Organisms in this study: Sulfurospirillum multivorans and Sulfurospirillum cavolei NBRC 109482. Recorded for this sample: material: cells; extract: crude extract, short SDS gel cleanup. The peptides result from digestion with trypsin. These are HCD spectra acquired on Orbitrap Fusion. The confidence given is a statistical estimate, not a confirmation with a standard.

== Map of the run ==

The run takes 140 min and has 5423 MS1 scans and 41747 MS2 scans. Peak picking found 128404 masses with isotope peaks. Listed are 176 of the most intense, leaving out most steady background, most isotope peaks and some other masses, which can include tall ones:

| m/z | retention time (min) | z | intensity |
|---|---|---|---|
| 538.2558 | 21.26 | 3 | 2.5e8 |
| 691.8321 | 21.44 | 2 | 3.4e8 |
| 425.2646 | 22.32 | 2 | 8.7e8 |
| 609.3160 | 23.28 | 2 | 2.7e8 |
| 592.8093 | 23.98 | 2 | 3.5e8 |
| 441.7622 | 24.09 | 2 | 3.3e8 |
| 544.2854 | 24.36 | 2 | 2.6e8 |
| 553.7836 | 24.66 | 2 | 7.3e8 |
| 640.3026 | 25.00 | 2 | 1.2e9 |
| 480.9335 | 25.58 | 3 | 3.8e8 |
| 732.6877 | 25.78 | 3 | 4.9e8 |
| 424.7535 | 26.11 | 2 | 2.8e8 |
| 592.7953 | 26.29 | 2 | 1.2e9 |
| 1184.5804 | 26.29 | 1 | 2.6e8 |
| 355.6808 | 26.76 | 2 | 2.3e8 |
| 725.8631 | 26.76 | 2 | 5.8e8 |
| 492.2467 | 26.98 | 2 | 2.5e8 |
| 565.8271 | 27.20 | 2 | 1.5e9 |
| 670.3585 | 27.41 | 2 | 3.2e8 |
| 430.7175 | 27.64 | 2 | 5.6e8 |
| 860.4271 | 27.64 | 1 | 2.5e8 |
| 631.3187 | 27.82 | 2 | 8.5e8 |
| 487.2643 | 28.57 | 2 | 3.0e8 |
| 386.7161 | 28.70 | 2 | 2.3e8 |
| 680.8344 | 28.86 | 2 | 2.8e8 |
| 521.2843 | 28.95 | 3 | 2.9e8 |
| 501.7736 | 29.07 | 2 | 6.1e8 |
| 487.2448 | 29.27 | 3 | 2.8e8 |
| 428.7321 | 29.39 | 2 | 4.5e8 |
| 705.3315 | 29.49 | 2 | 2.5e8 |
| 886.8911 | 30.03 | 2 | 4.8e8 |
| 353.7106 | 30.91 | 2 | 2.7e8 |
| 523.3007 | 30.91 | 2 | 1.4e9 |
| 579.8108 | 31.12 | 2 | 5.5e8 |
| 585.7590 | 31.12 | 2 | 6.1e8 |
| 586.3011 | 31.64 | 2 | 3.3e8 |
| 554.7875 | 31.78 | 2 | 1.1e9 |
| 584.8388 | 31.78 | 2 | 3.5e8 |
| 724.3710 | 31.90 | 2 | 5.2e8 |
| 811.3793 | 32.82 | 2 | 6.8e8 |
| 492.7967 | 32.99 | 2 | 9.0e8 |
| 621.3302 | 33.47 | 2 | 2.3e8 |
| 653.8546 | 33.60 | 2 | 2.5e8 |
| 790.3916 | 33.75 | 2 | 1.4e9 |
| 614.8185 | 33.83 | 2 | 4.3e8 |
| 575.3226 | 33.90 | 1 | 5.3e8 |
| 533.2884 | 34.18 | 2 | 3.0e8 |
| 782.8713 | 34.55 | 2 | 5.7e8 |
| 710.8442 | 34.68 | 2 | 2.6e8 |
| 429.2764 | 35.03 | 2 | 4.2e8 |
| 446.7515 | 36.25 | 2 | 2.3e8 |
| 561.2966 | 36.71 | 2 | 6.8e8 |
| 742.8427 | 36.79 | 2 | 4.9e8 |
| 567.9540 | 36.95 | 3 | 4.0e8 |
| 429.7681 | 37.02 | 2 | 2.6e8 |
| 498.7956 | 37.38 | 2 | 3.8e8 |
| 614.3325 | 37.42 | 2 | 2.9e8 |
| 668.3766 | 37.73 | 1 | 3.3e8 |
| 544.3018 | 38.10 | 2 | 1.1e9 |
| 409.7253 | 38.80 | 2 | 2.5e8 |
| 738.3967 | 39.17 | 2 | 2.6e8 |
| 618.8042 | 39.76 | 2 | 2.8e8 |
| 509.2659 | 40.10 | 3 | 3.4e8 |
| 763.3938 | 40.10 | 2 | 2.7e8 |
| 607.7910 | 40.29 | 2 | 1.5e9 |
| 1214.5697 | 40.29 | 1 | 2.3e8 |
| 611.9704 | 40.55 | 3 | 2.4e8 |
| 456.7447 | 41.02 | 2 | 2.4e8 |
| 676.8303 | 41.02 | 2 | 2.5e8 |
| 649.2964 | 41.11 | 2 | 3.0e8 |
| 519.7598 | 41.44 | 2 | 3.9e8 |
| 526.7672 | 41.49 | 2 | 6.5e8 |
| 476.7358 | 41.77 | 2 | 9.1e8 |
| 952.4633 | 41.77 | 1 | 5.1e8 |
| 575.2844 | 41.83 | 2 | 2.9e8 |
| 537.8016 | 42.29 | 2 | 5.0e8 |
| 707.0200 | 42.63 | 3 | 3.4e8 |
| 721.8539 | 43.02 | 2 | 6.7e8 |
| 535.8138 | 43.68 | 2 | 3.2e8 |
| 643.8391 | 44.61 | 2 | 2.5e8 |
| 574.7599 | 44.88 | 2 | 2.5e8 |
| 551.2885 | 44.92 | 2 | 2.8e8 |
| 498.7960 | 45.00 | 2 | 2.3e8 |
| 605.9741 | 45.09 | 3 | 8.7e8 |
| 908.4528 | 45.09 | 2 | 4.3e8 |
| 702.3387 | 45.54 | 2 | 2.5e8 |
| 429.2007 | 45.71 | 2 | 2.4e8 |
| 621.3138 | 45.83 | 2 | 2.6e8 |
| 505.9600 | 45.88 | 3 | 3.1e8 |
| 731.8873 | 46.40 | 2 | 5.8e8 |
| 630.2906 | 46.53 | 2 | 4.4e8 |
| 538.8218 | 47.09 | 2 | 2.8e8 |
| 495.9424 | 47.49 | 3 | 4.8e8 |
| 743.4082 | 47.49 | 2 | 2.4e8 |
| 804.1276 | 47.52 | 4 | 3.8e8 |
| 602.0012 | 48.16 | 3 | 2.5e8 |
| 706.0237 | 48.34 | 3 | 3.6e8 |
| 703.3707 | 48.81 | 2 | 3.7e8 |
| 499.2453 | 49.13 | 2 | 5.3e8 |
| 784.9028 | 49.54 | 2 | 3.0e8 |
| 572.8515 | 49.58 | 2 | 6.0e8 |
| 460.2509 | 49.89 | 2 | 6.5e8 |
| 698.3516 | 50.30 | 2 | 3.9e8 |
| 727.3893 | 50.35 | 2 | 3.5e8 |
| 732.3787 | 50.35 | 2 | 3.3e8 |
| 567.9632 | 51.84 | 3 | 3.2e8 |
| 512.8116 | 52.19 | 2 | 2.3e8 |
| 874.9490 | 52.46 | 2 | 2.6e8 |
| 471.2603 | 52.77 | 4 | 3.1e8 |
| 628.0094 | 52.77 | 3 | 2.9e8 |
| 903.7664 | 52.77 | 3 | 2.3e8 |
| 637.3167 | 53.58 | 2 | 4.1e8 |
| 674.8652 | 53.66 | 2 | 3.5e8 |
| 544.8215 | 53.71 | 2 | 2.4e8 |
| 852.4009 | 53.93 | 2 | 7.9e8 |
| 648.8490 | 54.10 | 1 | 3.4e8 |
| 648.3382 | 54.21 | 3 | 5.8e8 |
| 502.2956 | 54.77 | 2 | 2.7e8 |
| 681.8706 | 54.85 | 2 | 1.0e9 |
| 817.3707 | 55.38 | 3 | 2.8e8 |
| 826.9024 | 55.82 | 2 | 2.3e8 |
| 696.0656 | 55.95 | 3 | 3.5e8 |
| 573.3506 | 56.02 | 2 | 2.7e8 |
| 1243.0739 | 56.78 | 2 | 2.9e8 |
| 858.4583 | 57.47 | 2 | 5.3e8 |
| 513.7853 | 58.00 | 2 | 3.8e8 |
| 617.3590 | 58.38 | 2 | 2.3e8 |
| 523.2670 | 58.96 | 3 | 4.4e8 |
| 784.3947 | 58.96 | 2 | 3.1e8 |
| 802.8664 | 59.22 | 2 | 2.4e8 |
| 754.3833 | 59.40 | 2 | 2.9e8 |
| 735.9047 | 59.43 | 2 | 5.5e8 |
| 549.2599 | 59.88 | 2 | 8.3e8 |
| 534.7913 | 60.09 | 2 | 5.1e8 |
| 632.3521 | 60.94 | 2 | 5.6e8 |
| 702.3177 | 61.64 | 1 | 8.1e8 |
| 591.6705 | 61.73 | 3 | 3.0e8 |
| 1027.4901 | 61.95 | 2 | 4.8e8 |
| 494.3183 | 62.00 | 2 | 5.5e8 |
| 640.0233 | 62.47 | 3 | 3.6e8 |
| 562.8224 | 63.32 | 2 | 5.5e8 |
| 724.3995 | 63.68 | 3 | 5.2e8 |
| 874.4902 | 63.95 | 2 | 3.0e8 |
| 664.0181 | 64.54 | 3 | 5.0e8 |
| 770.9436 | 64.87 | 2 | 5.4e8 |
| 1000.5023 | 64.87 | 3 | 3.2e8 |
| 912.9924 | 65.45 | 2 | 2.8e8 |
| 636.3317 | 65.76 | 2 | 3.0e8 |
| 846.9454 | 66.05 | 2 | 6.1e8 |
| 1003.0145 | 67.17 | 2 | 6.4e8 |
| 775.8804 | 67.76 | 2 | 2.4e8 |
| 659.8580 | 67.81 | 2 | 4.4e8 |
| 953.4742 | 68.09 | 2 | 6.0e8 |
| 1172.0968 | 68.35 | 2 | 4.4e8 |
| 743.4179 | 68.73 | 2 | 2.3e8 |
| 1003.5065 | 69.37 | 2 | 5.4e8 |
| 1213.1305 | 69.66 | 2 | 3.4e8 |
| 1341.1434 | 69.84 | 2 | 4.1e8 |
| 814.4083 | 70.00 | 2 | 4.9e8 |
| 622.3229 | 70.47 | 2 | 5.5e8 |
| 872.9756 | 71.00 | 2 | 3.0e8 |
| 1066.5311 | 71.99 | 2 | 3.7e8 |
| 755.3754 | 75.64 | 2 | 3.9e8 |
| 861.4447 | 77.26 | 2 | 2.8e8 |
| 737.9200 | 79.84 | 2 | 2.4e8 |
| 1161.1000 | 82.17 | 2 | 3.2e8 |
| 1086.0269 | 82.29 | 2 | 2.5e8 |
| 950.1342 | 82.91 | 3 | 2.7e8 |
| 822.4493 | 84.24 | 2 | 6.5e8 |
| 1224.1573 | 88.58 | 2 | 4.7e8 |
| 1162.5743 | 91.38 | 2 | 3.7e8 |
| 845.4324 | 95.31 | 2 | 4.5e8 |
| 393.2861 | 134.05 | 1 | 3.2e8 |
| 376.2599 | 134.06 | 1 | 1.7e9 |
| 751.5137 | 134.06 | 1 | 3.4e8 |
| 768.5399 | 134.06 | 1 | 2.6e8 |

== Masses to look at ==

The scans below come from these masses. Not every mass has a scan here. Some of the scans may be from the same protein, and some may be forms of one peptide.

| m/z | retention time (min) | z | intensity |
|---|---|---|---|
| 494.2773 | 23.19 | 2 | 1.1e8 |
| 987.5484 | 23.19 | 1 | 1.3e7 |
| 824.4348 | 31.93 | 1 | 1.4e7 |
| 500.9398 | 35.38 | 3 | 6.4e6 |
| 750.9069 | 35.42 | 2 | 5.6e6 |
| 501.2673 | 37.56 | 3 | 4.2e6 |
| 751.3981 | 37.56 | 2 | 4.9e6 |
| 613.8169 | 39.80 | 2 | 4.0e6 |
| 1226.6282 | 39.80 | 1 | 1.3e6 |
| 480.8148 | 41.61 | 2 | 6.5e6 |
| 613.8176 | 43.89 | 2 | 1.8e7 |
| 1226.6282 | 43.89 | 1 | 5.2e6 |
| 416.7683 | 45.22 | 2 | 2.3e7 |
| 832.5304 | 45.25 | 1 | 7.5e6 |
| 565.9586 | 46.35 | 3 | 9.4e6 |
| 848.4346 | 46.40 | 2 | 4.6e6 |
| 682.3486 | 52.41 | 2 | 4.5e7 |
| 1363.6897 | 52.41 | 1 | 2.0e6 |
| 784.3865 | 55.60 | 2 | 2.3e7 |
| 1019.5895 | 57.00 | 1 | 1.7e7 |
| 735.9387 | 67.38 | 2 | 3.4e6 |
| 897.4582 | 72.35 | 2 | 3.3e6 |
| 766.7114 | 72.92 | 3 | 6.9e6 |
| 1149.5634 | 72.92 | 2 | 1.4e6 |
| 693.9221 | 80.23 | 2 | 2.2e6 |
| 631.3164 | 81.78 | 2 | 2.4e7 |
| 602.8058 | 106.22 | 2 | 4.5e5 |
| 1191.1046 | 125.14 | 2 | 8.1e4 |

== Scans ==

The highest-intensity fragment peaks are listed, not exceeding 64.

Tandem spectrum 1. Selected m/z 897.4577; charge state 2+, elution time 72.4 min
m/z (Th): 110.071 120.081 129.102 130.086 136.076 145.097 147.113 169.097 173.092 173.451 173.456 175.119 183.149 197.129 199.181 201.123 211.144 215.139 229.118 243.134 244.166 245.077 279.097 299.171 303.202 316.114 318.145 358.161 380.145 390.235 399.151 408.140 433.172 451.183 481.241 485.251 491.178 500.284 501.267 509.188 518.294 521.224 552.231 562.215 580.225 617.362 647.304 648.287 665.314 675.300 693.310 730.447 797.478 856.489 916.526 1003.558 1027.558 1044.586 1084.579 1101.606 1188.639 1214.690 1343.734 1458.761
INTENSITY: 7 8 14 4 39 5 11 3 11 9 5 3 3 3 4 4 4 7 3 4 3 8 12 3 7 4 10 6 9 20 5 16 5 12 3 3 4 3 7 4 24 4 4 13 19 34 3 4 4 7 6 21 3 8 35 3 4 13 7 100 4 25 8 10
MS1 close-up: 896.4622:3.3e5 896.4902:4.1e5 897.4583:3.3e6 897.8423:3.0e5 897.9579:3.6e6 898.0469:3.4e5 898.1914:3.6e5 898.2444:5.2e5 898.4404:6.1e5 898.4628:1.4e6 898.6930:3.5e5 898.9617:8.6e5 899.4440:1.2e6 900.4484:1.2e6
Candidate sequences:
* ATYDEIGQWIVQSGVK [near certain]
Source protein: HTH-type transcriptional regulator (SMUL_0063, A0AA86DY65)
Ion assignments:
129.102 → y1-H2O
130.086 → y1-NH3
136.076 → imm. Y
145.097 → a2
147.113 → y1
173.092 → b2
215.139 → internal-EI-CO
243.134 → internal-EI
245.077 → internal-DE
279.097 → internal-YD
299.171 → internal-IGQ
303.202 → y3
318.145 → b3-H2O
358.161 → internal-DEI
380.145 → internal-TYD
390.235 → y4
408.140 → internal-YDE
433.172 → b4-H2O
451.183 → b4
485.251 → internal-IGQW
500.284 → y5-H2O
501.267 → y5-NH3
509.188 → internal-TYDE
518.294 → y5
521.224 → internal-YDEI
552.231 → a5
562.215 → b5-H2O
580.225 → b5
617.362 → y6
665.314 → a6
675.300 → b6-H2O
693.310 → b6
730.447 → y7
916.526 → y8
1027.558 → y9-NH3
1044.586 → y9
1084.579 → y10-NH3
1101.606 → y10
1214.690 → y11
1343.734 → y12
1458.761 → y13

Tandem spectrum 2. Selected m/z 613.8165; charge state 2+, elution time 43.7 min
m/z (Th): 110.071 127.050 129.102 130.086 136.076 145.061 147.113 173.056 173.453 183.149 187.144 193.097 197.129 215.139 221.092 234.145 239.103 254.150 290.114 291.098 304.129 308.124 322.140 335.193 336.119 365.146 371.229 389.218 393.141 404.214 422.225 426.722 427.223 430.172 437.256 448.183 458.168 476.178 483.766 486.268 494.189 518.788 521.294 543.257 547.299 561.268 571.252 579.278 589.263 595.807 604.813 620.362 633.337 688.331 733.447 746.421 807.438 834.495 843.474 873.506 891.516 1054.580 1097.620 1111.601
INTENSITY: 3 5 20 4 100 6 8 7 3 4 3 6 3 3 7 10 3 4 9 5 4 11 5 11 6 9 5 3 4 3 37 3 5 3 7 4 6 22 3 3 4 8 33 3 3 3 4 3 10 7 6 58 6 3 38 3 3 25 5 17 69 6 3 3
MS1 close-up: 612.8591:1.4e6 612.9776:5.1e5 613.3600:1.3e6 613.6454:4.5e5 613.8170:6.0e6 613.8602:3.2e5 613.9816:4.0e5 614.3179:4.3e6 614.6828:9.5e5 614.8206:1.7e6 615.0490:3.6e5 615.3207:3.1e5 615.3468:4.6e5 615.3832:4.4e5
Candidate sequences:
* N[+0.9840]GYGTIVVSTSK [near certain]
Source protein: Small ribosomal subunit protein uS8 (rpsH, A0AA86AQM2)
Ion assignments:
129.102 → y1-H2O
130.086 → y1-NH3
136.076 → imm. Y
145.061 → a2
147.113 → y1
173.056 → b2
187.144 → internal-TI-CO
193.097 → internal-GY-CO
197.129 → internal-TI-H2O
215.139 → internal-TI
221.092 → internal-GY
234.145 → y2
304.129 → internal-YGT-H2O
308.124 → a3
322.140 → internal-YGT
335.193 → y3
336.119 → b3
365.146 → a4
371.229 → internal-GTIV
393.141 → b4
404.214 → y4-H2O
422.225 → y4
437.256 → y9-H2O++
476.178 → b5-H2O
494.189 → b5
518.788 → y10-H2O++
521.294 → y5
547.299 → y11-H2O++
589.263 → b6-H2O
604.813 → p-H2O++
620.362 → y6
688.331 → b7-H2O
733.447 → y7
834.495 → y8
873.506 → y9-H2O
891.516 → y9
1054.580 → y10
1111.601 → y11

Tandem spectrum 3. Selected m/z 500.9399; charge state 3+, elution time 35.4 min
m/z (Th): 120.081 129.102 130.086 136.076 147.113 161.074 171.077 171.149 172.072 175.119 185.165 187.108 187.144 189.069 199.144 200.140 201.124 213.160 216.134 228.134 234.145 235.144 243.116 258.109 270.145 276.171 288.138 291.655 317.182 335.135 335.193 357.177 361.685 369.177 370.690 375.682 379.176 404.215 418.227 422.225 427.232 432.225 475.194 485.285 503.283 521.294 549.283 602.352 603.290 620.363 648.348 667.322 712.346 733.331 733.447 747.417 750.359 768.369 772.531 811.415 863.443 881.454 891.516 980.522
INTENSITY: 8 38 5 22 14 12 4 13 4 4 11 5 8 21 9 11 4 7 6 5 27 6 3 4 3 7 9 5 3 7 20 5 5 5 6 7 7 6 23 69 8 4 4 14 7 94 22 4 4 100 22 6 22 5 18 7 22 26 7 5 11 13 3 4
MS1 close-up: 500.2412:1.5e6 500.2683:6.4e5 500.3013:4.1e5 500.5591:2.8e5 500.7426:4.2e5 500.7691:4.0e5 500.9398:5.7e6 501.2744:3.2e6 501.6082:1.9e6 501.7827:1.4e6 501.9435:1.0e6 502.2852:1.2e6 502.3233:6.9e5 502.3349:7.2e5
Compared with scan 2, the neutral mass is about 274.18 Da heavier. Shared peaks include that scan's y1, y2, y3, y4, y5, y6, y7 and y9. Shifted by that mass: scan 2's b4 to 667.322 (b6 here), b5 to 768.369 (b7 here).
Candidate sequences:
* FKNGYGTIVVSTSK [near certain]
Source protein: Small ribosomal subunit protein uS8 (rpsH, A0AA86AQM2)
Ion assignments:
120.081 → imm. F
129.102 → y1-H2O
130.086 → y1-NH3
136.076 → imm. Y
147.113 → y1
171.149 → internal-VV-CO
172.072 → internal-NG
185.165 → internal-IV-CO
187.108 → internal-VS
199.144 → internal-VV
213.160 → internal-IV
216.134 → y2-H2O
234.145 → y2
276.171 → b2
317.182 → y3-H2O
335.135 → internal-NGY
335.193 → y3
375.682 → b7-H2O++
404.215 → y4-H2O
422.225 → y4
432.225 → b8-H2O++
503.283 → y5-H2O
521.294 → y5
602.352 → y6-H2O
620.363 → y6
667.322 → b6
733.447 → y7
750.359 → b7-H2O
768.369 → b7
863.443 → b8-H2O
881.454 → b8
891.516 → y9
980.522 → b9

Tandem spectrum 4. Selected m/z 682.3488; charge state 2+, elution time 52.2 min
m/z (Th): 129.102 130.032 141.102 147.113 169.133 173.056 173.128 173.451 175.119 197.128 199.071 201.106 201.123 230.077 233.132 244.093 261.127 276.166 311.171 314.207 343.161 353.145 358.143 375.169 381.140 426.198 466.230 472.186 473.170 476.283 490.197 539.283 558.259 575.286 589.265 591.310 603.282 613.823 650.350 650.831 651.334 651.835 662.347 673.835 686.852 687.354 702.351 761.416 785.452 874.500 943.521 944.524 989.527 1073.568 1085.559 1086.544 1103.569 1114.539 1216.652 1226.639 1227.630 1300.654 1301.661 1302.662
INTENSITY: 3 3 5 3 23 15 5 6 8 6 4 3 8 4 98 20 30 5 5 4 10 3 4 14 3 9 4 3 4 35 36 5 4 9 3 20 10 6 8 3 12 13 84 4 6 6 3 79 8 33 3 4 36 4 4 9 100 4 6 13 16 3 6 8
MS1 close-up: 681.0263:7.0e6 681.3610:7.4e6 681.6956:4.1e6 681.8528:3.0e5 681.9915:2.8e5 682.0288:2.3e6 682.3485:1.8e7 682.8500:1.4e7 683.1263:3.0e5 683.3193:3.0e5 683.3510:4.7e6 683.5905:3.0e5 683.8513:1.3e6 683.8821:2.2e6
Candidate sequences:
* M[+15.9949]INDLVADSLTR [near certain]
Source protein: Small ribosomal subunit protein uS8 (rpsH, A0AA86AQM2)
Ion assignments:
173.128 → internal-SL-CO
175.119 → y1
197.128 → b2-CH4SO
201.123 → internal-SL
230.077 → internal-ND
233.132 → a2
261.127 → b2
276.166 → y2
311.171 → b3-CH4SO
343.161 → internal-IND
358.143 → b3-NH3
375.169 → b3
426.198 → b4-CH4SO
472.186 → b4-H2O
473.170 → b4-NH3
476.283 → y4
490.197 → b4
539.283 → b5-CH4SO
575.286 → a5
591.310 → y5
603.282 → b5
650.350 → p-CH4SO++
662.347 → y6
673.835 → p-NH3++
702.351 → b6
761.416 → y7
874.500 → y8
989.527 → y9
1085.559 → y10-H2O
1086.544 → y10-NH3
1103.569 → y10
1216.652 → y11

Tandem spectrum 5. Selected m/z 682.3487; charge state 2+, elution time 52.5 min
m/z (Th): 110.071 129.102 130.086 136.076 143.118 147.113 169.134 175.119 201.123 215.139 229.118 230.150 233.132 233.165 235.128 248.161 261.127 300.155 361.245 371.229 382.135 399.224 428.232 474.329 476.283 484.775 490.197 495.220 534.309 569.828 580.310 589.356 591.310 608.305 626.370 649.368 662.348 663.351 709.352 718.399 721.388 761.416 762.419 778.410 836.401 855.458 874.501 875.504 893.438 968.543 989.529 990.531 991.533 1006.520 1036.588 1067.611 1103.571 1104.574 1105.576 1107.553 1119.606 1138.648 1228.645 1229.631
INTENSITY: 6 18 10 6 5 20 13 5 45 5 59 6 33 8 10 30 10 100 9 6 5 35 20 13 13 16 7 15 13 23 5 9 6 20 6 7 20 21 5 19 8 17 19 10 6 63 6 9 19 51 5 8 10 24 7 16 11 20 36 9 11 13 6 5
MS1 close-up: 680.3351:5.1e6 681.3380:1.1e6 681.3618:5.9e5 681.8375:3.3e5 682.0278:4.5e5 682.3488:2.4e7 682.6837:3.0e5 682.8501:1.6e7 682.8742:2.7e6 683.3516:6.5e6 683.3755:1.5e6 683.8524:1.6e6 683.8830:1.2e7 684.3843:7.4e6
The same precursor as scan 4 and at about the same time. Recurring here: scan 4's y1, y4, y5, y6, y7, y8, y9 and y10.
Candidate sequences:
* M[+15.9949]INDLVADSLTR [very likely]
Source protein: Small ribosomal subunit protein uS8 (rpsH, A0AA86AQM2)
Ion assignments:
175.119 → y1
233.132 → a2
261.127 → b2
476.283 → y4
490.197 → b4
591.310 → y5
662.348 → y6
761.416 → y7
874.501 → y8
989.529 → y9
1103.571 → y10

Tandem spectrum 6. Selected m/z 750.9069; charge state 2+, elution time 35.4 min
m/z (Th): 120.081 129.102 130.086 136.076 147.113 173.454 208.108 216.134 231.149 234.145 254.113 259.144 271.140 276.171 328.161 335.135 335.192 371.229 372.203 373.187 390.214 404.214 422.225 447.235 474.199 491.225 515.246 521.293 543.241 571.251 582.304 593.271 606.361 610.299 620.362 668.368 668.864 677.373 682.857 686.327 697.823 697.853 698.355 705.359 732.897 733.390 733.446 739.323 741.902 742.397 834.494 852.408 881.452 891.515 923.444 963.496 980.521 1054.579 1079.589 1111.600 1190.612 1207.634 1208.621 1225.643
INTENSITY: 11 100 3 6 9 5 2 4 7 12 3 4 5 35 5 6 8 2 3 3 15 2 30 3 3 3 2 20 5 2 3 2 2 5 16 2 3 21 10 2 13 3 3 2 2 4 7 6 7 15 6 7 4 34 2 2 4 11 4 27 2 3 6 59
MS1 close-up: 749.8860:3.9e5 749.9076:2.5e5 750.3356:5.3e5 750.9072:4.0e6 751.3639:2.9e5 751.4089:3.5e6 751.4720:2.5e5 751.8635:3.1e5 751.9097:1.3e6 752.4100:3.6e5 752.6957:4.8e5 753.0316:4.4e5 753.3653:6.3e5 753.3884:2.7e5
Same neutral mass as scan 3, in a different charge state and at about the same time. Recurring here: scan 3's y1, y2, y3, y4, y5, y6, y7 and y9.
Candidate sequences:
* FKNGYGTIVVSTSK [near certain]
Source protein: Small ribosomal subunit protein uS8 (rpsH, A0AA86AQM2)
Ion assignments:
120.081 → imm. F
129.102 → y1-H2O
130.086 → y1-NH3
136.076 → imm. Y
147.113 → y1
216.134 → y2-H2O
234.145 → y2
259.144 → b2-NH3
276.171 → b2
335.135 → internal-NGY
335.192 → y3
371.229 → internal-GTIV
372.203 → b3-H2O
373.187 → b3-NH3
390.214 → b3
404.214 → y4-H2O
422.225 → y4
447.235 → b4
521.293 → y5
582.304 → a5
593.271 → b5-NH3
610.299 → b5
620.362 → y6
668.368 → y13-H2O++
668.864 → y13-NH3++
677.373 → y13++
733.446 → y7
741.902 → p-H2O++
742.397 → p-NH3++
834.494 → y8
881.452 → b8
891.515 → y9
963.496 → b9-NH3
980.521 → b9
1054.579 → y10
1079.589 → b10
1111.600 → y11
1207.634 → y12-H2O
1208.621 → y12-NH3
1225.643 → y12

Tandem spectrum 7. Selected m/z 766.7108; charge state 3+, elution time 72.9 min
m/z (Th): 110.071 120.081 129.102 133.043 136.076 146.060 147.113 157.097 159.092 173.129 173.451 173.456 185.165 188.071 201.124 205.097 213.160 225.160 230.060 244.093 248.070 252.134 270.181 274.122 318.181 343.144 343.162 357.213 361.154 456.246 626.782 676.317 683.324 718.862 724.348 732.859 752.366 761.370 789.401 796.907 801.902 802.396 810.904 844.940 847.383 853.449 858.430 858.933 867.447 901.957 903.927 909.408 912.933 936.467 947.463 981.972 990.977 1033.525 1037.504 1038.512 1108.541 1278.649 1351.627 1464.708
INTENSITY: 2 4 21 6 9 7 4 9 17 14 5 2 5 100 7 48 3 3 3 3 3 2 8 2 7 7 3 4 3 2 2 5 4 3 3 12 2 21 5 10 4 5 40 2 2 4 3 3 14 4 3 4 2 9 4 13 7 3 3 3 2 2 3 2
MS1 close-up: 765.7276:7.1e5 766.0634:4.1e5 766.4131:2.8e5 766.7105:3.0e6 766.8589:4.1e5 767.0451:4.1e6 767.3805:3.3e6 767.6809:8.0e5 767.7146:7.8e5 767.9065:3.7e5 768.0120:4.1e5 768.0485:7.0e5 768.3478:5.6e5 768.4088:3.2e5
Candidate sequences:
* GVLSNDDAHKAGLGGEVIC[+57.0215]SIW [very likely]
Source protein: Small ribosomal subunit protein uS8 (rpsH, A0AA86AQM2)
Ion assignments:
110.071 → imm. H
129.102 → a2
133.043 → imm. C(cam)
157.097 → b2
159.092 → imm. W
173.129 → internal-LS-CO
185.165 → internal-VL-CO
201.124 → internal-LS
205.097 → y1
213.160 → internal-VL
230.060 → internal-C[+57.0215]S-H2O
244.093 → internal-GGE
248.070 → internal-C[+57.0215]S
270.181 → b3
274.122 → internal-IC[+57.0215]
318.181 → y2
343.144 → internal-IC[+57.0215]S-H2O
343.162 → internal-GGEV
357.213 → b4
361.154 → internal-IC[+57.0215]S
752.366 → b16-H2O++
761.370 → b16++
801.902 → b17-H2O++
802.396 → b17-NH3++
810.904 → b17++
858.933 → b18-NH3++
867.447 → b18++
909.408 → b9
947.463 → b19++
981.972 → b20-H2O++
990.977 → b20++
1037.504 → b10
1038.512 → b21-H2O++
1108.541 → b11
1278.649 → b13

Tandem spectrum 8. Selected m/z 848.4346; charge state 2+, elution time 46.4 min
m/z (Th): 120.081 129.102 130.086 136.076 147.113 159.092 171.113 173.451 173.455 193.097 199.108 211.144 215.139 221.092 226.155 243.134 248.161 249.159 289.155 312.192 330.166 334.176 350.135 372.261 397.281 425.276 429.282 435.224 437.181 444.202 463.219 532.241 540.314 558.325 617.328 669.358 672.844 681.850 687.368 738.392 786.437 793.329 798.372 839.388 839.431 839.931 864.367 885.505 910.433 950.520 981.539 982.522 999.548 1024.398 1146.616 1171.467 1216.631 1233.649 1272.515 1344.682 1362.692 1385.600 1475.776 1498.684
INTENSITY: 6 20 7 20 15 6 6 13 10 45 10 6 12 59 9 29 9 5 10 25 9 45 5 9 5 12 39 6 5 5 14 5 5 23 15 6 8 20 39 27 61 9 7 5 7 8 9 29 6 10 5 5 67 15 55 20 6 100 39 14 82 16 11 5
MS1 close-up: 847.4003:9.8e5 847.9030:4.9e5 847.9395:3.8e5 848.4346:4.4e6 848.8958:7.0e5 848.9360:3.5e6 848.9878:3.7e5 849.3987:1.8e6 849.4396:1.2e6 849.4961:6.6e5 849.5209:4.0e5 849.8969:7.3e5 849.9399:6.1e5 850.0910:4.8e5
Candidate sequences:
* GYIESFNVVEEGPKK [near certain]
Source protein: Small ribosomal subunit protein uS8 (rpsH, A0AA86AQM2)
Ion assignments:
120.081 → imm. F
129.102 → y1-H2O
130.086 → y1-NH3
136.076 → imm. Y
147.113 → y1
193.097 → a2
215.139 → internal-IE-CO
221.092 → b2
226.155 → internal-PK
243.134 → internal-IE
330.166 → internal-IES
334.176 → b3
372.261 → y3
429.282 → y4
435.224 → a4
463.219 → b4
532.241 → b5-H2O
540.314 → y5-H2O
558.325 → y5
617.328 → y11++
669.358 → y6-H2O
672.844 → y12-H2O++
681.850 → y12++
687.368 → y6
738.392 → y13++
786.437 → y7
839.431 → p-H2O++
839.931 → p-H2O++ 13C
885.505 → y8
910.433 → b8
981.539 → y9-H2O
982.522 → y9-NH3
999.548 → y9
1146.616 → y10
1216.631 → y11-NH3
1233.649 → y11
1344.682 → y12-H2O
1362.692 → y12
1475.776 → y13
Likely co-fragmented peptide: TPIITFC[+57.0215]AGYEC[+57.0215]HK (2+), giving b2 199.108, b3 312.192, b4 425.276, y3 444.202, y6 793.329, y7 864.367, y8 1024.398, y9 1171.467, y10 1272.515, y11 1385.600, y12 1498.684

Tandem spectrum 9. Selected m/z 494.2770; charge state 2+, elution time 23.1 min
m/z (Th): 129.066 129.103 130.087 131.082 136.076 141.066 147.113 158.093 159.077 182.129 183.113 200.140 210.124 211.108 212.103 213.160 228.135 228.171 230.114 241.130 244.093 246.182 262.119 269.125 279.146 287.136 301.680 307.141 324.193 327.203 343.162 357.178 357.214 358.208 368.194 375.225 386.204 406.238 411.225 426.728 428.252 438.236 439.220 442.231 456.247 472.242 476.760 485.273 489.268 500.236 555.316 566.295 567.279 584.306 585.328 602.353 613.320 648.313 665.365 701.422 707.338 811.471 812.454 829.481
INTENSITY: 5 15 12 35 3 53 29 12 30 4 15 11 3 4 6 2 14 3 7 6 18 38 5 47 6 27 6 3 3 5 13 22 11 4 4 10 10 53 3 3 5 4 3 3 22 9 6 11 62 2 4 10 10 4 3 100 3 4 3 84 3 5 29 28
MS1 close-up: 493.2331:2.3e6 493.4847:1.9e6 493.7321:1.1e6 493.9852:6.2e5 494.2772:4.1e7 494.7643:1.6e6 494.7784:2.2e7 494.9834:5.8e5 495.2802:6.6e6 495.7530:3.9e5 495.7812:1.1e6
Candidate sequences:
* GTQVINEVK [near certain]
Source protein: Small ribosomal subunit protein uS8 (rpsH, A0AA86AQM2)
Ion assignments:
129.103 → y1-H2O
130.087 → y1-NH3
131.082 → a2
141.066 → b2-H2O
147.113 → y1
159.077 → b2
200.140 → internal-QV-CO
212.103 → internal-TQ-H2O
213.160 → internal-VI
228.135 → internal-QV
228.171 → y2-H2O
230.114 → internal-TQ
244.093 → internal-NE
246.182 → y2
269.125 → b3-H2O
287.136 → b3
301.680 → y5++
327.203 → internal-VIN
343.162 → internal-NEV
357.178 → internal-INE
357.214 → y3-H2O
358.208 → a4
368.194 → b4-H2O
375.225 → y3
386.204 → b4
406.238 → y7-H2O++
456.247 → internal-VINE
472.242 → y4-NH3
485.273 → p-H2O++
489.268 → y4
585.328 → y5-NH3
602.353 → y5
701.422 → y6
811.471 → y7-H2O
812.454 → y7-NH3
829.481 → y7

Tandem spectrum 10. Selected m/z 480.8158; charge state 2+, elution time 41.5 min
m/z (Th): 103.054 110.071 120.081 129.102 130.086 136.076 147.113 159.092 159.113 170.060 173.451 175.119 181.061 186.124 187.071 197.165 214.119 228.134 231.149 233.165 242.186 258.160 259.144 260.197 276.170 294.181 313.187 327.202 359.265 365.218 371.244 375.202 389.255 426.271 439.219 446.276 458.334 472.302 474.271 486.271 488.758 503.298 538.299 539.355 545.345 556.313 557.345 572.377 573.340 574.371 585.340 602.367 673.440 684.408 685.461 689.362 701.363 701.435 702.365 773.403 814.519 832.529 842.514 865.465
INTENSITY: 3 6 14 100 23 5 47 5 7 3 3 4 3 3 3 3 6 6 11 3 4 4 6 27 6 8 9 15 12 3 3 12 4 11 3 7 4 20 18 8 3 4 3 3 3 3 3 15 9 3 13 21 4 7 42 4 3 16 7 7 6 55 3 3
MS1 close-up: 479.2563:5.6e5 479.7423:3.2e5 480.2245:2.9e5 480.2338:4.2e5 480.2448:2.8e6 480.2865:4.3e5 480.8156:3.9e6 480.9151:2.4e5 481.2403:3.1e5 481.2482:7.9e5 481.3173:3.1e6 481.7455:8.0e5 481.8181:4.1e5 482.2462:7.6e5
Candidate sequences:
* KFINVVLK [near certain]
Source protein: Small ribosomal subunit protein uS8 (rpsH, A0AA86AQM2)
Ion assignments:
120.081 → imm. F
129.102 → y1-H2O
130.086 → y1-NH3
147.113 → y1
186.124 → internal-NV-CO
214.119 → internal-NV
228.134 → internal-IN
242.186 → y2-H2O
258.160 → b2-H2O
259.144 → b2-NH3
260.197 → y2
276.170 → b2
313.187 → internal-NVV
327.202 → internal-INV
359.265 → y3
371.244 → b3-H2O
375.202 → internal-FIN
389.255 → b3
426.271 → internal-INVV
458.334 → y4
472.302 → p-NH3++
474.271 → internal-FINV
486.271 → b4-NH3
503.298 → b4
572.377 → y5
574.371 → a5
585.340 → b5-NH3
602.367 → b5
673.440 → a6
684.408 → b6-NH3
685.461 → y6
701.435 → b6
814.519 → b7
832.529 → y7

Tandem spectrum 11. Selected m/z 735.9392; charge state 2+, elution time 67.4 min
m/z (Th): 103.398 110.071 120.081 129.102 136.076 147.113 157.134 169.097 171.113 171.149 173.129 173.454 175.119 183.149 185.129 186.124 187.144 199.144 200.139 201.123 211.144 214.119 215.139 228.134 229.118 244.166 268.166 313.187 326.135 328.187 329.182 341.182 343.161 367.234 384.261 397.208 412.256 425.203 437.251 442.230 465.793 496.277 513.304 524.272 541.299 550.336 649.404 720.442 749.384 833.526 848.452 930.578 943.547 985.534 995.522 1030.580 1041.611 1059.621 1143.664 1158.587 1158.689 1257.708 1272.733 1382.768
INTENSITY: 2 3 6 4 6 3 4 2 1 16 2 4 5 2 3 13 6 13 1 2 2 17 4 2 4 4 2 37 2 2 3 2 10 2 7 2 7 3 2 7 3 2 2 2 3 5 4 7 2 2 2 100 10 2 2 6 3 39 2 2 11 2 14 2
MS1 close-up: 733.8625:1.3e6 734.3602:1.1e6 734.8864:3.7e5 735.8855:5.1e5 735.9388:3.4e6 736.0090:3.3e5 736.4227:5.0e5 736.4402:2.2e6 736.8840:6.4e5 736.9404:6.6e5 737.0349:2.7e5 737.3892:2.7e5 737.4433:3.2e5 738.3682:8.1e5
Candidate sequences:
* VVNVEPIAVLYVR [near certain]
Source protein: HTH-type transcriptional regulator (SMUL_0063, A0AA86DY65)
Ion assignments:
136.076 → imm. Y
171.113 → internal-AV
171.149 → a2
175.119 → y1
183.149 → internal-PI-CO
186.124 → internal-VN-CO
199.144 → b2
201.123 → internal-VE-CO
211.144 → internal-PI
214.119 → internal-VN
229.118 → internal-VE
313.187 → b3
343.161 → internal-NVE
384.261 → a4
412.256 → b4
437.251 → y3
442.230 → internal-VNVE
465.793 → y8++
513.304 → a5
524.272 → b5-NH3
541.299 → b5
550.336 → y4
649.404 → y5
720.442 → y6
833.526 → y7
930.578 → y8
1041.611 → y9-H2O
1059.621 → y9
1158.689 → y10
1272.733 → y11
Likely co-fragmented peptide: ALQYFVDNYLPK (2+), giving y1 147.113, b2 185.129, y2 244.166, y6 749.384, y7 848.452, y8 995.522, y9 1158.587

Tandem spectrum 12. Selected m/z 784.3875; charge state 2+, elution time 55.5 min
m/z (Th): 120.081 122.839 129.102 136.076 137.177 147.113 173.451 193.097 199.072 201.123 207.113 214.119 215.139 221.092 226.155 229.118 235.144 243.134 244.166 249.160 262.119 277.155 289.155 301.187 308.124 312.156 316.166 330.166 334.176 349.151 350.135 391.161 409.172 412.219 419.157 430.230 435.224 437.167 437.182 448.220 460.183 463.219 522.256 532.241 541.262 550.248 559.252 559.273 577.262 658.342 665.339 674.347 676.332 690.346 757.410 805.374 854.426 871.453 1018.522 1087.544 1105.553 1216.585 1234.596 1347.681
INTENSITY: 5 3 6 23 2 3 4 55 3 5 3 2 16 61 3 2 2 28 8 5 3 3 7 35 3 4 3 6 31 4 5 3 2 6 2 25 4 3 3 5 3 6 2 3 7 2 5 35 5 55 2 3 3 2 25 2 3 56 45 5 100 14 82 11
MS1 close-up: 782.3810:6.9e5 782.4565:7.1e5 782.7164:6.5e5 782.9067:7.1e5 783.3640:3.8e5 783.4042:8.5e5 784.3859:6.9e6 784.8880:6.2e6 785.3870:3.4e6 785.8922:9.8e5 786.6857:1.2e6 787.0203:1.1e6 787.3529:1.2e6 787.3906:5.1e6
Relative to scan 8, this peptide measures about 128.09 Da lighter. The peaks in common include scan 8's b2, b3, b4 and y1. Moved by the same mass: scan 8's y3 to 244.166 (y2 here), y4 to 301.187 (y3 here), y5 to 430.230 (y4 here), y6 to 559.273 (y5 here), y7 to 658.342 (y6 here).
Candidate sequences:
* GYIESFNVVEEGPK [near certain]
Source protein: Small ribosomal subunit protein uS8 (rpsH, A0AA86AQM2)
Ion assignments:
120.081 → imm. F
129.102 → y1-H2O
136.076 → imm. Y
147.113 → y1
193.097 → a2
201.123 → internal-VE-CO
214.119 → internal-NV
215.139 → internal-IE-CO
221.092 → b2
226.155 → y2-H2O
229.118 → internal-VE
243.134 → internal-IE
244.166 → y2
249.160 → internal-YI-CO
262.119 → internal-FN
277.155 → internal-YI
301.187 → y3
312.156 → internal-IES-H2O
316.166 → b3-H2O
330.166 → internal-IES
334.176 → b3
349.151 → internal-SFN
412.219 → y4-H2O
430.230 → y4
435.224 → a4
448.220 → internal-SFNV
463.219 → b4
522.256 → a5
532.241 → b5-H2O
541.262 → y5-H2O
550.248 → b5
559.273 → y5
658.342 → y6
665.339 → y12-H2O++
674.347 → y12++
757.410 → y7
854.426 → y8-NH3
871.453 → y8
1018.522 → y9
1087.544 → y10-H2O
1105.553 → y10
1216.585 → y11-H2O
1234.596 → y11
1347.681 → y12

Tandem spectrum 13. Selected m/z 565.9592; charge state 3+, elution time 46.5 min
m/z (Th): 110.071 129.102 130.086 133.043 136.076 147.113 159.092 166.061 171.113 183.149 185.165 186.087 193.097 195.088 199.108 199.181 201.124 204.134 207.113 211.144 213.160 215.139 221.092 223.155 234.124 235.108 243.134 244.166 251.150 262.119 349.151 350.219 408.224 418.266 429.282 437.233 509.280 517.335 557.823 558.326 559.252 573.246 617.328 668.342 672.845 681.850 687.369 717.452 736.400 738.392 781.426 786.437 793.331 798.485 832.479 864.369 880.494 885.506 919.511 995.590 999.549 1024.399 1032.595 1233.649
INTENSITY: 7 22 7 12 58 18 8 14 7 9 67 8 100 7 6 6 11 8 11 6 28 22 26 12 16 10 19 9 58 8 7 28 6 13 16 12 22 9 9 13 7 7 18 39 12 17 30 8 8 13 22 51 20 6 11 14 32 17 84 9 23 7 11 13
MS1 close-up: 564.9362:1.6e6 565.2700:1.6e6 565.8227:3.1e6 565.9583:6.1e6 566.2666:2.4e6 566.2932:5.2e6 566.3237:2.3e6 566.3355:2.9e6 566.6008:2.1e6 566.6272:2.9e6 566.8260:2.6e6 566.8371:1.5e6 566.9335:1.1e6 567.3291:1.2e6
Same neutral mass as scan 8, at another charge and at about the same time. The peaks in common include that scan's y6, y7, y8, y9, y11, y11++, y12++ and y13++.
Candidate sequences:
* GYIESFNVVEEGPKK [near certain]
Source protein: Small ribosomal subunit protein uS8 (rpsH, A0AA86AQM2)
Ion assignments:
129.102 → y1-H2O
130.086 → y1-NH3
136.076 → imm. Y
147.113 → y1
193.097 → a2
221.092 → b2
349.151 → internal-SFN
429.282 → y4
558.326 → y5
617.328 → y11++
672.845 → y12-H2O++
681.850 → y12++
687.369 → y6
738.392 → y13++
786.437 → y7
885.506 → y8
999.549 → y9
1233.649 → y11

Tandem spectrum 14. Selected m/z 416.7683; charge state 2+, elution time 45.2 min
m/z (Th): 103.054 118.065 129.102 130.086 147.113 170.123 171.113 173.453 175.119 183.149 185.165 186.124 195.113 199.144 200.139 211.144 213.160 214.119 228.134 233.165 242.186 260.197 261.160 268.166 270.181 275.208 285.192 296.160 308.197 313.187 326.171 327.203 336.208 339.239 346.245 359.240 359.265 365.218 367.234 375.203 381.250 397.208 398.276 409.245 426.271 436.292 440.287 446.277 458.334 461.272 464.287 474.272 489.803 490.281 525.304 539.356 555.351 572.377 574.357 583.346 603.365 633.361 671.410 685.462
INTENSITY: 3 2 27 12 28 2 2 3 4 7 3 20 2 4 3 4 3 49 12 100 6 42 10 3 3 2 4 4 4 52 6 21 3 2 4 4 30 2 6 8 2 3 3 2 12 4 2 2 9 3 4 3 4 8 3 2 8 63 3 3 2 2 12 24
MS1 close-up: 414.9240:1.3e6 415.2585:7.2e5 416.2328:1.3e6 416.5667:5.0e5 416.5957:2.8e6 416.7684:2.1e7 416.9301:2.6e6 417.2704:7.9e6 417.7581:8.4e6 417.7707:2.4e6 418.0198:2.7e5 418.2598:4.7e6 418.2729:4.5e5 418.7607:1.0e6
Against scan 10, this peptide measures about 128.10 Da lighter. Shared peaks include scan 10's y1, y2, y3, y4, y5 and y6. Moved by the same mass: that scan's b3 to 261.160 (b2 here), b4 to 375.203 (b3 here), b5 to 474.272 (b4 here).
Candidate sequences:
* FINVVLK [near certain]
Source protein: Small ribosomal subunit protein uS8 (rpsH, A0AA86AQM2)
Ion assignments:
129.102 → y1-H2O
130.086 → y1-NH3
147.113 → y1
185.165 → internal-VL-CO
186.124 → internal-NV-CO
199.144 → internal-VV
200.139 → internal-IN-CO
213.160 → internal-VL
214.119 → internal-NV
228.134 → internal-IN
233.165 → a2
242.186 → y2-H2O
260.197 → y2
261.160 → b2
313.187 → internal-NVV
327.203 → internal-INV
359.265 → y3
375.203 → b3
426.271 → internal-INVV
446.277 → a4
458.334 → y4
474.272 → b4
555.351 → y5-NH3
572.377 → y5
685.462 → y6

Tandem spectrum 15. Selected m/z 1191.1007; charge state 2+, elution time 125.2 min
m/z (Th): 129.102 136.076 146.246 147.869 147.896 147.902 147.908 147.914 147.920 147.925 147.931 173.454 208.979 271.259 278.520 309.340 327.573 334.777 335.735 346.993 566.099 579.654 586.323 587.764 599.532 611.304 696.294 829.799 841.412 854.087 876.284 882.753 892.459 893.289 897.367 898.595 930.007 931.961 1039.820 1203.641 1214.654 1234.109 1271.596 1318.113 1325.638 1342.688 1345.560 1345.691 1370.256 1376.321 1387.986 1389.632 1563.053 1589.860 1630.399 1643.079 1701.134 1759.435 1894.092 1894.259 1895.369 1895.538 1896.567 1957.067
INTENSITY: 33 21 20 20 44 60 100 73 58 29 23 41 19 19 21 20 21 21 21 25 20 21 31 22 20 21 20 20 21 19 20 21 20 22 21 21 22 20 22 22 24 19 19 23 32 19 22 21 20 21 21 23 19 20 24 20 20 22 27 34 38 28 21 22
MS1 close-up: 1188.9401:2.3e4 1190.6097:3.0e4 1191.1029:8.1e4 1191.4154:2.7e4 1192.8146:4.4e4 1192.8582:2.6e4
Candidate sequences: unidentified

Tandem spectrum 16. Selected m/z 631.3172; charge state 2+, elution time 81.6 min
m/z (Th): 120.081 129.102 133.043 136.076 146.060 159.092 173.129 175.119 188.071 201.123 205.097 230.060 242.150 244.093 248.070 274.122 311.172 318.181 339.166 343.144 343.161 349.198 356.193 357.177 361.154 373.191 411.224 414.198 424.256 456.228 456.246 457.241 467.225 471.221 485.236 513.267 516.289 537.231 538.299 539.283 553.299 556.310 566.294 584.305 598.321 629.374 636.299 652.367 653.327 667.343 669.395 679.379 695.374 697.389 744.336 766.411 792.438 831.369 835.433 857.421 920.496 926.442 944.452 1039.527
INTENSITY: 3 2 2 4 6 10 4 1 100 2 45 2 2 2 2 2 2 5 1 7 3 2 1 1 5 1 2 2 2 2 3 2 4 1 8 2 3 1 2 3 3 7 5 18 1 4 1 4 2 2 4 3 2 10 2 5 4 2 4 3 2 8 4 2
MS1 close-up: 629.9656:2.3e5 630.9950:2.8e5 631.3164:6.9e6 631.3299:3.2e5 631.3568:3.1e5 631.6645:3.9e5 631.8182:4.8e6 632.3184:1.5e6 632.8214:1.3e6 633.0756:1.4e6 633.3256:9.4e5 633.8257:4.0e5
Against scan 7, this peptide measures about 1036.49 Da lighter. The peaks in common include that scan's y1 and y2. Moved by the same mass: scan 7's b13 to 242.150 (b3 here).
Candidate sequences:
* AGLGGEVIC[+57.0215]SIW [near certain]
Source protein: Small ribosomal subunit protein uS8 (rpsH, A0AA86AQM2)
Ion assignments:
133.043 → imm. C(cam)
159.092 → imm. W
205.097 → y1
242.150 → b3
244.093 → internal-GGE
318.181 → y2
343.144 → internal-IC[+57.0215]S-H2O
343.161 → internal-GGEV
356.193 → b5
357.177 → internal-LGGE
361.154 → internal-IC[+57.0215]S
373.191 → internal-VIC[+57.0215]
457.241 → a6
467.225 → b6-H2O
485.236 → b6
556.310 → a7
566.294 → b7-H2O
584.305 → b7
669.395 → a8
679.379 → b8-H2O
697.389 → b8
857.421 → b9
926.442 → b10-H2O
944.452 → b10
1039.527 → b11-H2O

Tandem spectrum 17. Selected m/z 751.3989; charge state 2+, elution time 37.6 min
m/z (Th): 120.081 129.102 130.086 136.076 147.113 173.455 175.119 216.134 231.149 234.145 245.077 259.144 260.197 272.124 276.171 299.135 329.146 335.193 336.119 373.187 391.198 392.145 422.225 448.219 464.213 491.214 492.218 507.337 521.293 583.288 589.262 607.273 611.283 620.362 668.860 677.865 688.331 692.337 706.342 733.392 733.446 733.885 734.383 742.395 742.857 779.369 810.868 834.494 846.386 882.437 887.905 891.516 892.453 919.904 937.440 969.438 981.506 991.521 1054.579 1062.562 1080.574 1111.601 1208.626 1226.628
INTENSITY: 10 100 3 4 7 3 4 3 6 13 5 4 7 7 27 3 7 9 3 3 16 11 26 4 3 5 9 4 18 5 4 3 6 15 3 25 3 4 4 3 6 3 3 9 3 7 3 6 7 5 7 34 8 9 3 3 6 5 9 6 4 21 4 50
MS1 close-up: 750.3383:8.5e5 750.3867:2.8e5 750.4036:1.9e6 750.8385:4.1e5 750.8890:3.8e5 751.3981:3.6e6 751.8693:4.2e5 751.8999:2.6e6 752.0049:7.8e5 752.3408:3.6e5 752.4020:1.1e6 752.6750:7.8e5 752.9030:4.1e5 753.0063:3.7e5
Relative to scan 6, this peptide measures about 0.98 Da heavier. Recurring here: that scan's y4, y5, y6, y7, y8, y9, y10 and y11. Shifted by that mass: scan 6's b3 to 391.198, b4 to 448.219, b5 to 611.283, b8 to 882.437, b9 to 981.506.
Candidate sequences:
* FKN[+0.9840]GYGTIVVSTSK [near certain]
Source protein: Small ribosomal subunit protein uS8 (rpsH, A0AA86AQM2)
Ion assignments:
120.081 → imm. F
129.102 → y1-H2O
130.086 → y1-NH3
136.076 → imm. Y
147.113 → y1
216.134 → y2-H2O
234.145 → y2
259.144 → b2-NH3
276.171 → b2
335.193 → y3
336.119 → internal-N[+0.9840]GY
373.187 → b3-H2O
391.198 → b3
422.225 → y4
448.219 → b4
464.213 → internal-KN[+0.9840]GY
521.293 → y5
583.288 → a5
611.283 → b5
620.362 → y6
668.860 → y13-H2O++
677.865 → y13++
733.446 → y7
742.395 → p-H2O++
834.494 → y8
882.437 → b8
891.516 → y9
981.506 → b9
1054.579 → y10
1062.562 → b10-H2O
1080.574 → b10
1111.601 → y11
1208.626 → y12-H2O
1226.628 → y12

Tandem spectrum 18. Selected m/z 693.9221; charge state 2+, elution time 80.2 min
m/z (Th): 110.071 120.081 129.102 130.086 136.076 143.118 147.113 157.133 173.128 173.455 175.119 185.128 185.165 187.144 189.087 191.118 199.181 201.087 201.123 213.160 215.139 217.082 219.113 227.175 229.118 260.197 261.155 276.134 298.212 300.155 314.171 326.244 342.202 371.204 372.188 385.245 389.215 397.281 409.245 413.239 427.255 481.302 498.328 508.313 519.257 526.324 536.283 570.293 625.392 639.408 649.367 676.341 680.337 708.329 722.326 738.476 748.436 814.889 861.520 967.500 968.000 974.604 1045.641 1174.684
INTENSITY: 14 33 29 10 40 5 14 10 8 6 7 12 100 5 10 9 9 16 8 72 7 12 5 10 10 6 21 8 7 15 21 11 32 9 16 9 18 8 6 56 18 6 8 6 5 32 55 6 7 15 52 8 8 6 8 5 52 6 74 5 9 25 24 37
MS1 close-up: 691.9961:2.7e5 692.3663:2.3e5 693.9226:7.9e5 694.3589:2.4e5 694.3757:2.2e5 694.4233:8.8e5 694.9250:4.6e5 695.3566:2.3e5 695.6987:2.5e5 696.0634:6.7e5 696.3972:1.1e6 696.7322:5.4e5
Candidate sequences:
* LVEAILVIFQNK [near certain]
Source protein: Small ribosomal subunit protein uS8 (rpsH, A0AA86AQM2)
Ion assignments:
120.081 → imm. F
129.102 → y1-H2O
130.086 → y1-NH3
147.113 → y1
157.133 → internal-AI-CO
185.128 → internal-AI
185.165 → a2
199.181 → internal-IL-CO
201.087 → internal-EA
201.123 → internal-VE-CO
213.160 → b2
227.175 → internal-IL
229.118 → internal-VE
261.155 → y2
276.134 → internal-FQ
298.212 → internal-AIL
300.155 → internal-VEA
314.171 → internal-EAI
326.244 → internal-ILV
342.202 → b3
371.204 → y3-H2O
372.188 → y3-NH3
385.245 → a4
389.215 → y3
397.281 → internal-AILV
413.239 → b4
427.255 → internal-EAIL
498.328 → a5
508.313 → b5-H2O
519.257 → y4-NH3
526.324 → b5
536.283 → y4
639.408 → b6
649.367 → y5
738.476 → b7
748.436 → y6
861.520 → y7
974.604 → y8
1045.641 → y9
1174.684 → y10

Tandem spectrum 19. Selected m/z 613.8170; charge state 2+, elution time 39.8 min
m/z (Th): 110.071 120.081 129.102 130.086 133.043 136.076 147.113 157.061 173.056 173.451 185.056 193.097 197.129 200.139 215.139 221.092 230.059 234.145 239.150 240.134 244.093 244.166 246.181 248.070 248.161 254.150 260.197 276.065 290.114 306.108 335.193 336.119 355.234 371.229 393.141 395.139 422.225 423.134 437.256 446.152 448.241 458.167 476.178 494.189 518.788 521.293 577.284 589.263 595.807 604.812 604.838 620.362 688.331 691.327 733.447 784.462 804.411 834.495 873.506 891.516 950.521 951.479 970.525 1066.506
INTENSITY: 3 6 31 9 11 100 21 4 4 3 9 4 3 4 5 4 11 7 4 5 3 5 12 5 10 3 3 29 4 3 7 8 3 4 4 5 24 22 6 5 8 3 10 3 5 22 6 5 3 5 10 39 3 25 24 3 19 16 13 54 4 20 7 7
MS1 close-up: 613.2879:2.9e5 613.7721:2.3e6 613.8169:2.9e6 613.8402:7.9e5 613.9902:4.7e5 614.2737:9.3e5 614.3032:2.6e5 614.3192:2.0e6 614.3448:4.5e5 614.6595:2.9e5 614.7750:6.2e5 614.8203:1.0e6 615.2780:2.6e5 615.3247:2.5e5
Same precursor as scan 2, but 4 min earlier. The peaks in common include scan 2's y2, y3, y4, y5, y6, y7, y8 and y9.
Candidate sequences:
* N[+0.9840]GYGTIVVSTSK [near certain]
Source protein: Small ribosomal subunit protein uS8 (rpsH, A0AA86AQM2)
Ion assignments:
129.102 → y1-H2O
130.086 → y1-NH3
136.076 → imm. Y
147.113 → y1
173.056 → b2
193.097 → internal-GY-CO
197.129 → internal-TI-H2O
215.139 → internal-TI
221.092 → internal-GY
234.145 → y2
335.193 → y3
336.119 → b3
371.229 → internal-GTIV
393.141 → b4
422.225 → y4
437.256 → y9-H2O++
476.178 → b5-H2O
494.189 → b5
518.788 → y10-H2O++
521.293 → y5
589.263 → b6-H2O
604.812 → p-H2O++
620.362 → y6
688.331 → b7-H2O
733.447 → y7
834.495 → y8
873.506 → y9-H2O
891.516 → y9

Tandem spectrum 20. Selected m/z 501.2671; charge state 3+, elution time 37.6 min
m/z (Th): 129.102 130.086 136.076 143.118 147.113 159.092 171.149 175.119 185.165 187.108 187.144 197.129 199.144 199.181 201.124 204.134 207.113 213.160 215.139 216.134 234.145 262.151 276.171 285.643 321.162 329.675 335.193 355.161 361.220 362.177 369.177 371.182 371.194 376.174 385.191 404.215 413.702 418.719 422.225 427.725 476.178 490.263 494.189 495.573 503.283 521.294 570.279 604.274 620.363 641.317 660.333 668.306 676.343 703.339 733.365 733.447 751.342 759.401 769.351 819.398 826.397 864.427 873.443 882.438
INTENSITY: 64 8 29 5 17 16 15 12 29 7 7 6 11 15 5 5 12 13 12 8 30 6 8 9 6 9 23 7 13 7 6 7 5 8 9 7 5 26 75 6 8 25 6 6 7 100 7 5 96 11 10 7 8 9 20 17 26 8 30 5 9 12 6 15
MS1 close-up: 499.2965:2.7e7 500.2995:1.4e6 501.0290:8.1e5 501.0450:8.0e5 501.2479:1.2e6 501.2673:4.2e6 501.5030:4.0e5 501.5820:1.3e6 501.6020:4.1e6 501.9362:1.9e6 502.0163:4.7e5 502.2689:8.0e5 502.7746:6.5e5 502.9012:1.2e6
Same neutral mass as scan 17, at another charge and at about the same time. The peaks in common include that scan's b8, y1, y2, y3, y4, y5, y6 and y7.
Candidate sequences:
* FKN[+0.9840]GYGTIVVSTSK [very likely]
Source protein: Small ribosomal subunit protein uS8 (rpsH, A0AA86AQM2)
Ion assignments:
129.102 → y1-H2O
130.086 → y1-NH3
136.076 → imm. Y
147.113 → y1
171.149 → internal-VV-CO
185.165 → internal-IV-CO
187.108 → internal-VS
187.144 → internal-TI-CO
197.129 → internal-TI-H2O
199.144 → internal-VV
213.160 → internal-IV
215.139 → internal-TI
216.134 → y2-H2O
234.145 → y2
276.171 → b2
335.193 → y3
376.174 → b7-H2O++
404.215 → y4-H2O
422.225 → y4
503.283 → y5-H2O
521.294 → y5
620.363 → y6
668.306 → b6
733.447 → y7
751.342 → b7-H2O
769.351 → b7
864.427 → b8-H2O
882.438 → b8

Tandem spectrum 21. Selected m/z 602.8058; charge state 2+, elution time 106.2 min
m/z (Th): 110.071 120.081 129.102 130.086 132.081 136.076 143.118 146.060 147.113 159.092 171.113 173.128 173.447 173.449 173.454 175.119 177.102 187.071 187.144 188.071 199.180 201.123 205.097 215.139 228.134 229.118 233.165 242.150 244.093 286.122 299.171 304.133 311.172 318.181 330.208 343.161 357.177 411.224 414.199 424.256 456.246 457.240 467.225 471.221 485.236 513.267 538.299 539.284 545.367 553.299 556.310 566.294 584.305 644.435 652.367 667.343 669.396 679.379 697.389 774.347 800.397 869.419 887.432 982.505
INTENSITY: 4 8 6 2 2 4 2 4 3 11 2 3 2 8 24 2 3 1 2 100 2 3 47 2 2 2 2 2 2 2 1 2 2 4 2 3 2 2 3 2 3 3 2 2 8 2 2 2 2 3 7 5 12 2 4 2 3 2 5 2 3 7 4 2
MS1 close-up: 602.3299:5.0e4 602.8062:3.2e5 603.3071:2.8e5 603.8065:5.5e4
Compared with scan 16, this peptide measures about 57.02 Da lighter. Recurring here: that scan's b3, b6, b7, b8, y1 and y2. Shifted by that mass: that scan's b5 to 299.171 (b4 here), b9 to 800.397, b10 to 887.432.
Candidate sequences:
* AGLGGEVICSIW [near certain]
Source protein: Small ribosomal subunit protein uS8 (rpsH, A0AA86AQM2)
Ion assignments:
159.092 → imm. W
205.097 → y1
228.134 → internal-GLG
242.150 → b3
244.093 → internal-GGE
286.122 → internal-ICS-H2O
299.171 → b4
304.133 → internal-ICS
318.181 → y2
343.161 → internal-GGEV
357.177 → internal-LGGE
457.240 → a6
467.225 → b6-H2O
485.236 → b6
556.310 → a7
566.294 → b7-H2O
584.305 → b7
669.396 → a8
679.379 → b8-H2O
697.389 → b8
800.397 → b9
869.419 → b10-H2O
887.432 → b10
982.505 → b11-H2O

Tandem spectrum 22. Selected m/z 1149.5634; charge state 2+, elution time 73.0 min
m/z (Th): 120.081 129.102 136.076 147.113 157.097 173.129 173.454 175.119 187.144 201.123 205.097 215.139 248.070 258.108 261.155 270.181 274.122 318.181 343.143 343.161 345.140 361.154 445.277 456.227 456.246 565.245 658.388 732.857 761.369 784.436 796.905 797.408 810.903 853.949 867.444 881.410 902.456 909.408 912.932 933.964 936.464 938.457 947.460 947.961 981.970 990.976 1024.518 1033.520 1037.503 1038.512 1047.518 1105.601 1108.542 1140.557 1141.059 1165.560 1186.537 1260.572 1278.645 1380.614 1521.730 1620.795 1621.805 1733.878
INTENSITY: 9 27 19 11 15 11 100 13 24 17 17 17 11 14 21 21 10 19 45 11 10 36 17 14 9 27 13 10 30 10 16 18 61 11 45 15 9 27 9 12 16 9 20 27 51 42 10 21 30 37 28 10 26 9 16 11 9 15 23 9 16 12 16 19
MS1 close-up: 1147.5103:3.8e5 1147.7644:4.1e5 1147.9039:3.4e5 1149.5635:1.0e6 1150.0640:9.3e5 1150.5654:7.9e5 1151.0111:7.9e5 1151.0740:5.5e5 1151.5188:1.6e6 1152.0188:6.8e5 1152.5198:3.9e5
Same neutral mass as scan 7, in a different charge state and at about the same time. The peaks in common include that scan's b13, b16++, b17++, b18++, b19++, b20++, y1 and y2.
Candidate sequences:
* GVLSNDDAHKAGLGGEVIC[+57.0215]SIW [near certain]
Source protein: Small ribosomal subunit protein uS8 (rpsH, A0AA86AQM2)
Ion assignments:
129.102 → a2
157.097 → b2
173.129 → internal-LS-CO
201.123 → internal-LS
205.097 → y1
248.070 → internal-C[+57.0215]S
270.181 → b3
274.122 → internal-IC[+57.0215]
318.181 → y2
343.143 → internal-IC[+57.0215]S-H2O
343.161 → internal-GGEV
361.154 → internal-IC[+57.0215]S
565.245 → y4
761.369 → b16++
810.903 → b17++
867.444 → b18++
881.410 → a9
909.408 → b9
938.457 → b19-H2O++
947.460 → b19++
947.961 → b19++ 13C
981.970 → b20-H2O++
990.976 → b20++
1037.503 → b10
1038.512 → b21-H2O++
1047.518 → b21++
1108.542 → b11
1140.557 → p-H2O++
1141.059 → p-NH3++
1165.560 → b12
1278.645 → b13
1521.730 → b16
1620.795 → b17
1621.805 → b17 13C
1733.878 → b18

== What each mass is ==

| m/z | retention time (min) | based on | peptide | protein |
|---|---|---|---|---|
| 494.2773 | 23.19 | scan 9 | GTQVINEVK | rpsH |
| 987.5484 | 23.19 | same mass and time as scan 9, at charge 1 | GTQVINEVK | rpsH |
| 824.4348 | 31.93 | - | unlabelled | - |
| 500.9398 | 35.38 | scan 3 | FKNGYGTIVVSTSK | rpsH |
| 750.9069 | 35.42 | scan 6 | FKNGYGTIVVSTSK | rpsH |
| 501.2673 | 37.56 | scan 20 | FKN[+0.9840]GYGTIVVSTSK | rpsH |
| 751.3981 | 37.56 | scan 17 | FKN[+0.9840]GYGTIVVSTSK | rpsH |
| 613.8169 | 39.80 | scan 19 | N[+0.9840]GYGTIVVSTSK | rpsH |
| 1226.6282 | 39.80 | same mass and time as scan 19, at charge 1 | N[+0.9840]GYGTIVVSTSK | rpsH |
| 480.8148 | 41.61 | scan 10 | KFINVVLK | rpsH |
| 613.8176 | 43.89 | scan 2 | N[+0.9840]GYGTIVVSTSK | rpsH |
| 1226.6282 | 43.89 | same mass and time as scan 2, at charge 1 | N[+0.9840]GYGTIVVSTSK | rpsH |
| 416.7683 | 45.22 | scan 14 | FINVVLK | rpsH |
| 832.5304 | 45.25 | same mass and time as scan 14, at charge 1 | FINVVLK | rpsH |
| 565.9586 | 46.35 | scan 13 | GYIESFNVVEEGPKK | rpsH |
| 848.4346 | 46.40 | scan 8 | GYIESFNVVEEGPKK | rpsH |
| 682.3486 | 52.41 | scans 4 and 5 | M[+15.9949]INDLVADSLTR | rpsH |
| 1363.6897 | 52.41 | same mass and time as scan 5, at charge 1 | M[+15.9949]INDLVADSLTR | rpsH |
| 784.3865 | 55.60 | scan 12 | GYIESFNVVEEGPK | rpsH |
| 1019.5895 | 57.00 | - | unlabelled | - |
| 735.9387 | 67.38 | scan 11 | VVNVEPIAVLYVR | HTH-type transcriptional regulator (A0AA86DY65) |
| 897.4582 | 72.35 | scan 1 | ATYDEIGQWIVQSGVK | HTH-type transcriptional regulator (A0AA86DY65) |
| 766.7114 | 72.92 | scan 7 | GVLSNDDAHKAGLGGEVIC[+57.0215]SIW | rpsH |
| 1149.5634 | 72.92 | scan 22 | GVLSNDDAHKAGLGGEVIC[+57.0215]SIW | rpsH |
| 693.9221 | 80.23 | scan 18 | LVEAILVIFQNK | rpsH |
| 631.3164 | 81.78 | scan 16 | AGLGGEVIC[+57.0215]SIW | rpsH |
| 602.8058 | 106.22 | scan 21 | AGLGGEVICSIW | rpsH |
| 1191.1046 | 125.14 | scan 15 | unlabelled | - |

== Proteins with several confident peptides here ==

- Scans 1 and 11: 2 peptides of HTH-type transcriptional regulator (SMUL_0063, A0AA86DY65). These scans cover residues 125-137 and 234-249 of its 281 residues.
- Scans 2, 3, 4, 5, 6, 7, 8, 9, 10, 12, 13, 14, 16, 17, 18, 19, 20, 21 and 22: 11 peptides of Small ribosomal subunit protein uS8 (rpsH, A0AA86AQM2). These scans cover residues 1-12, 31-64, 69-77 and 96-131 of its 131 residues.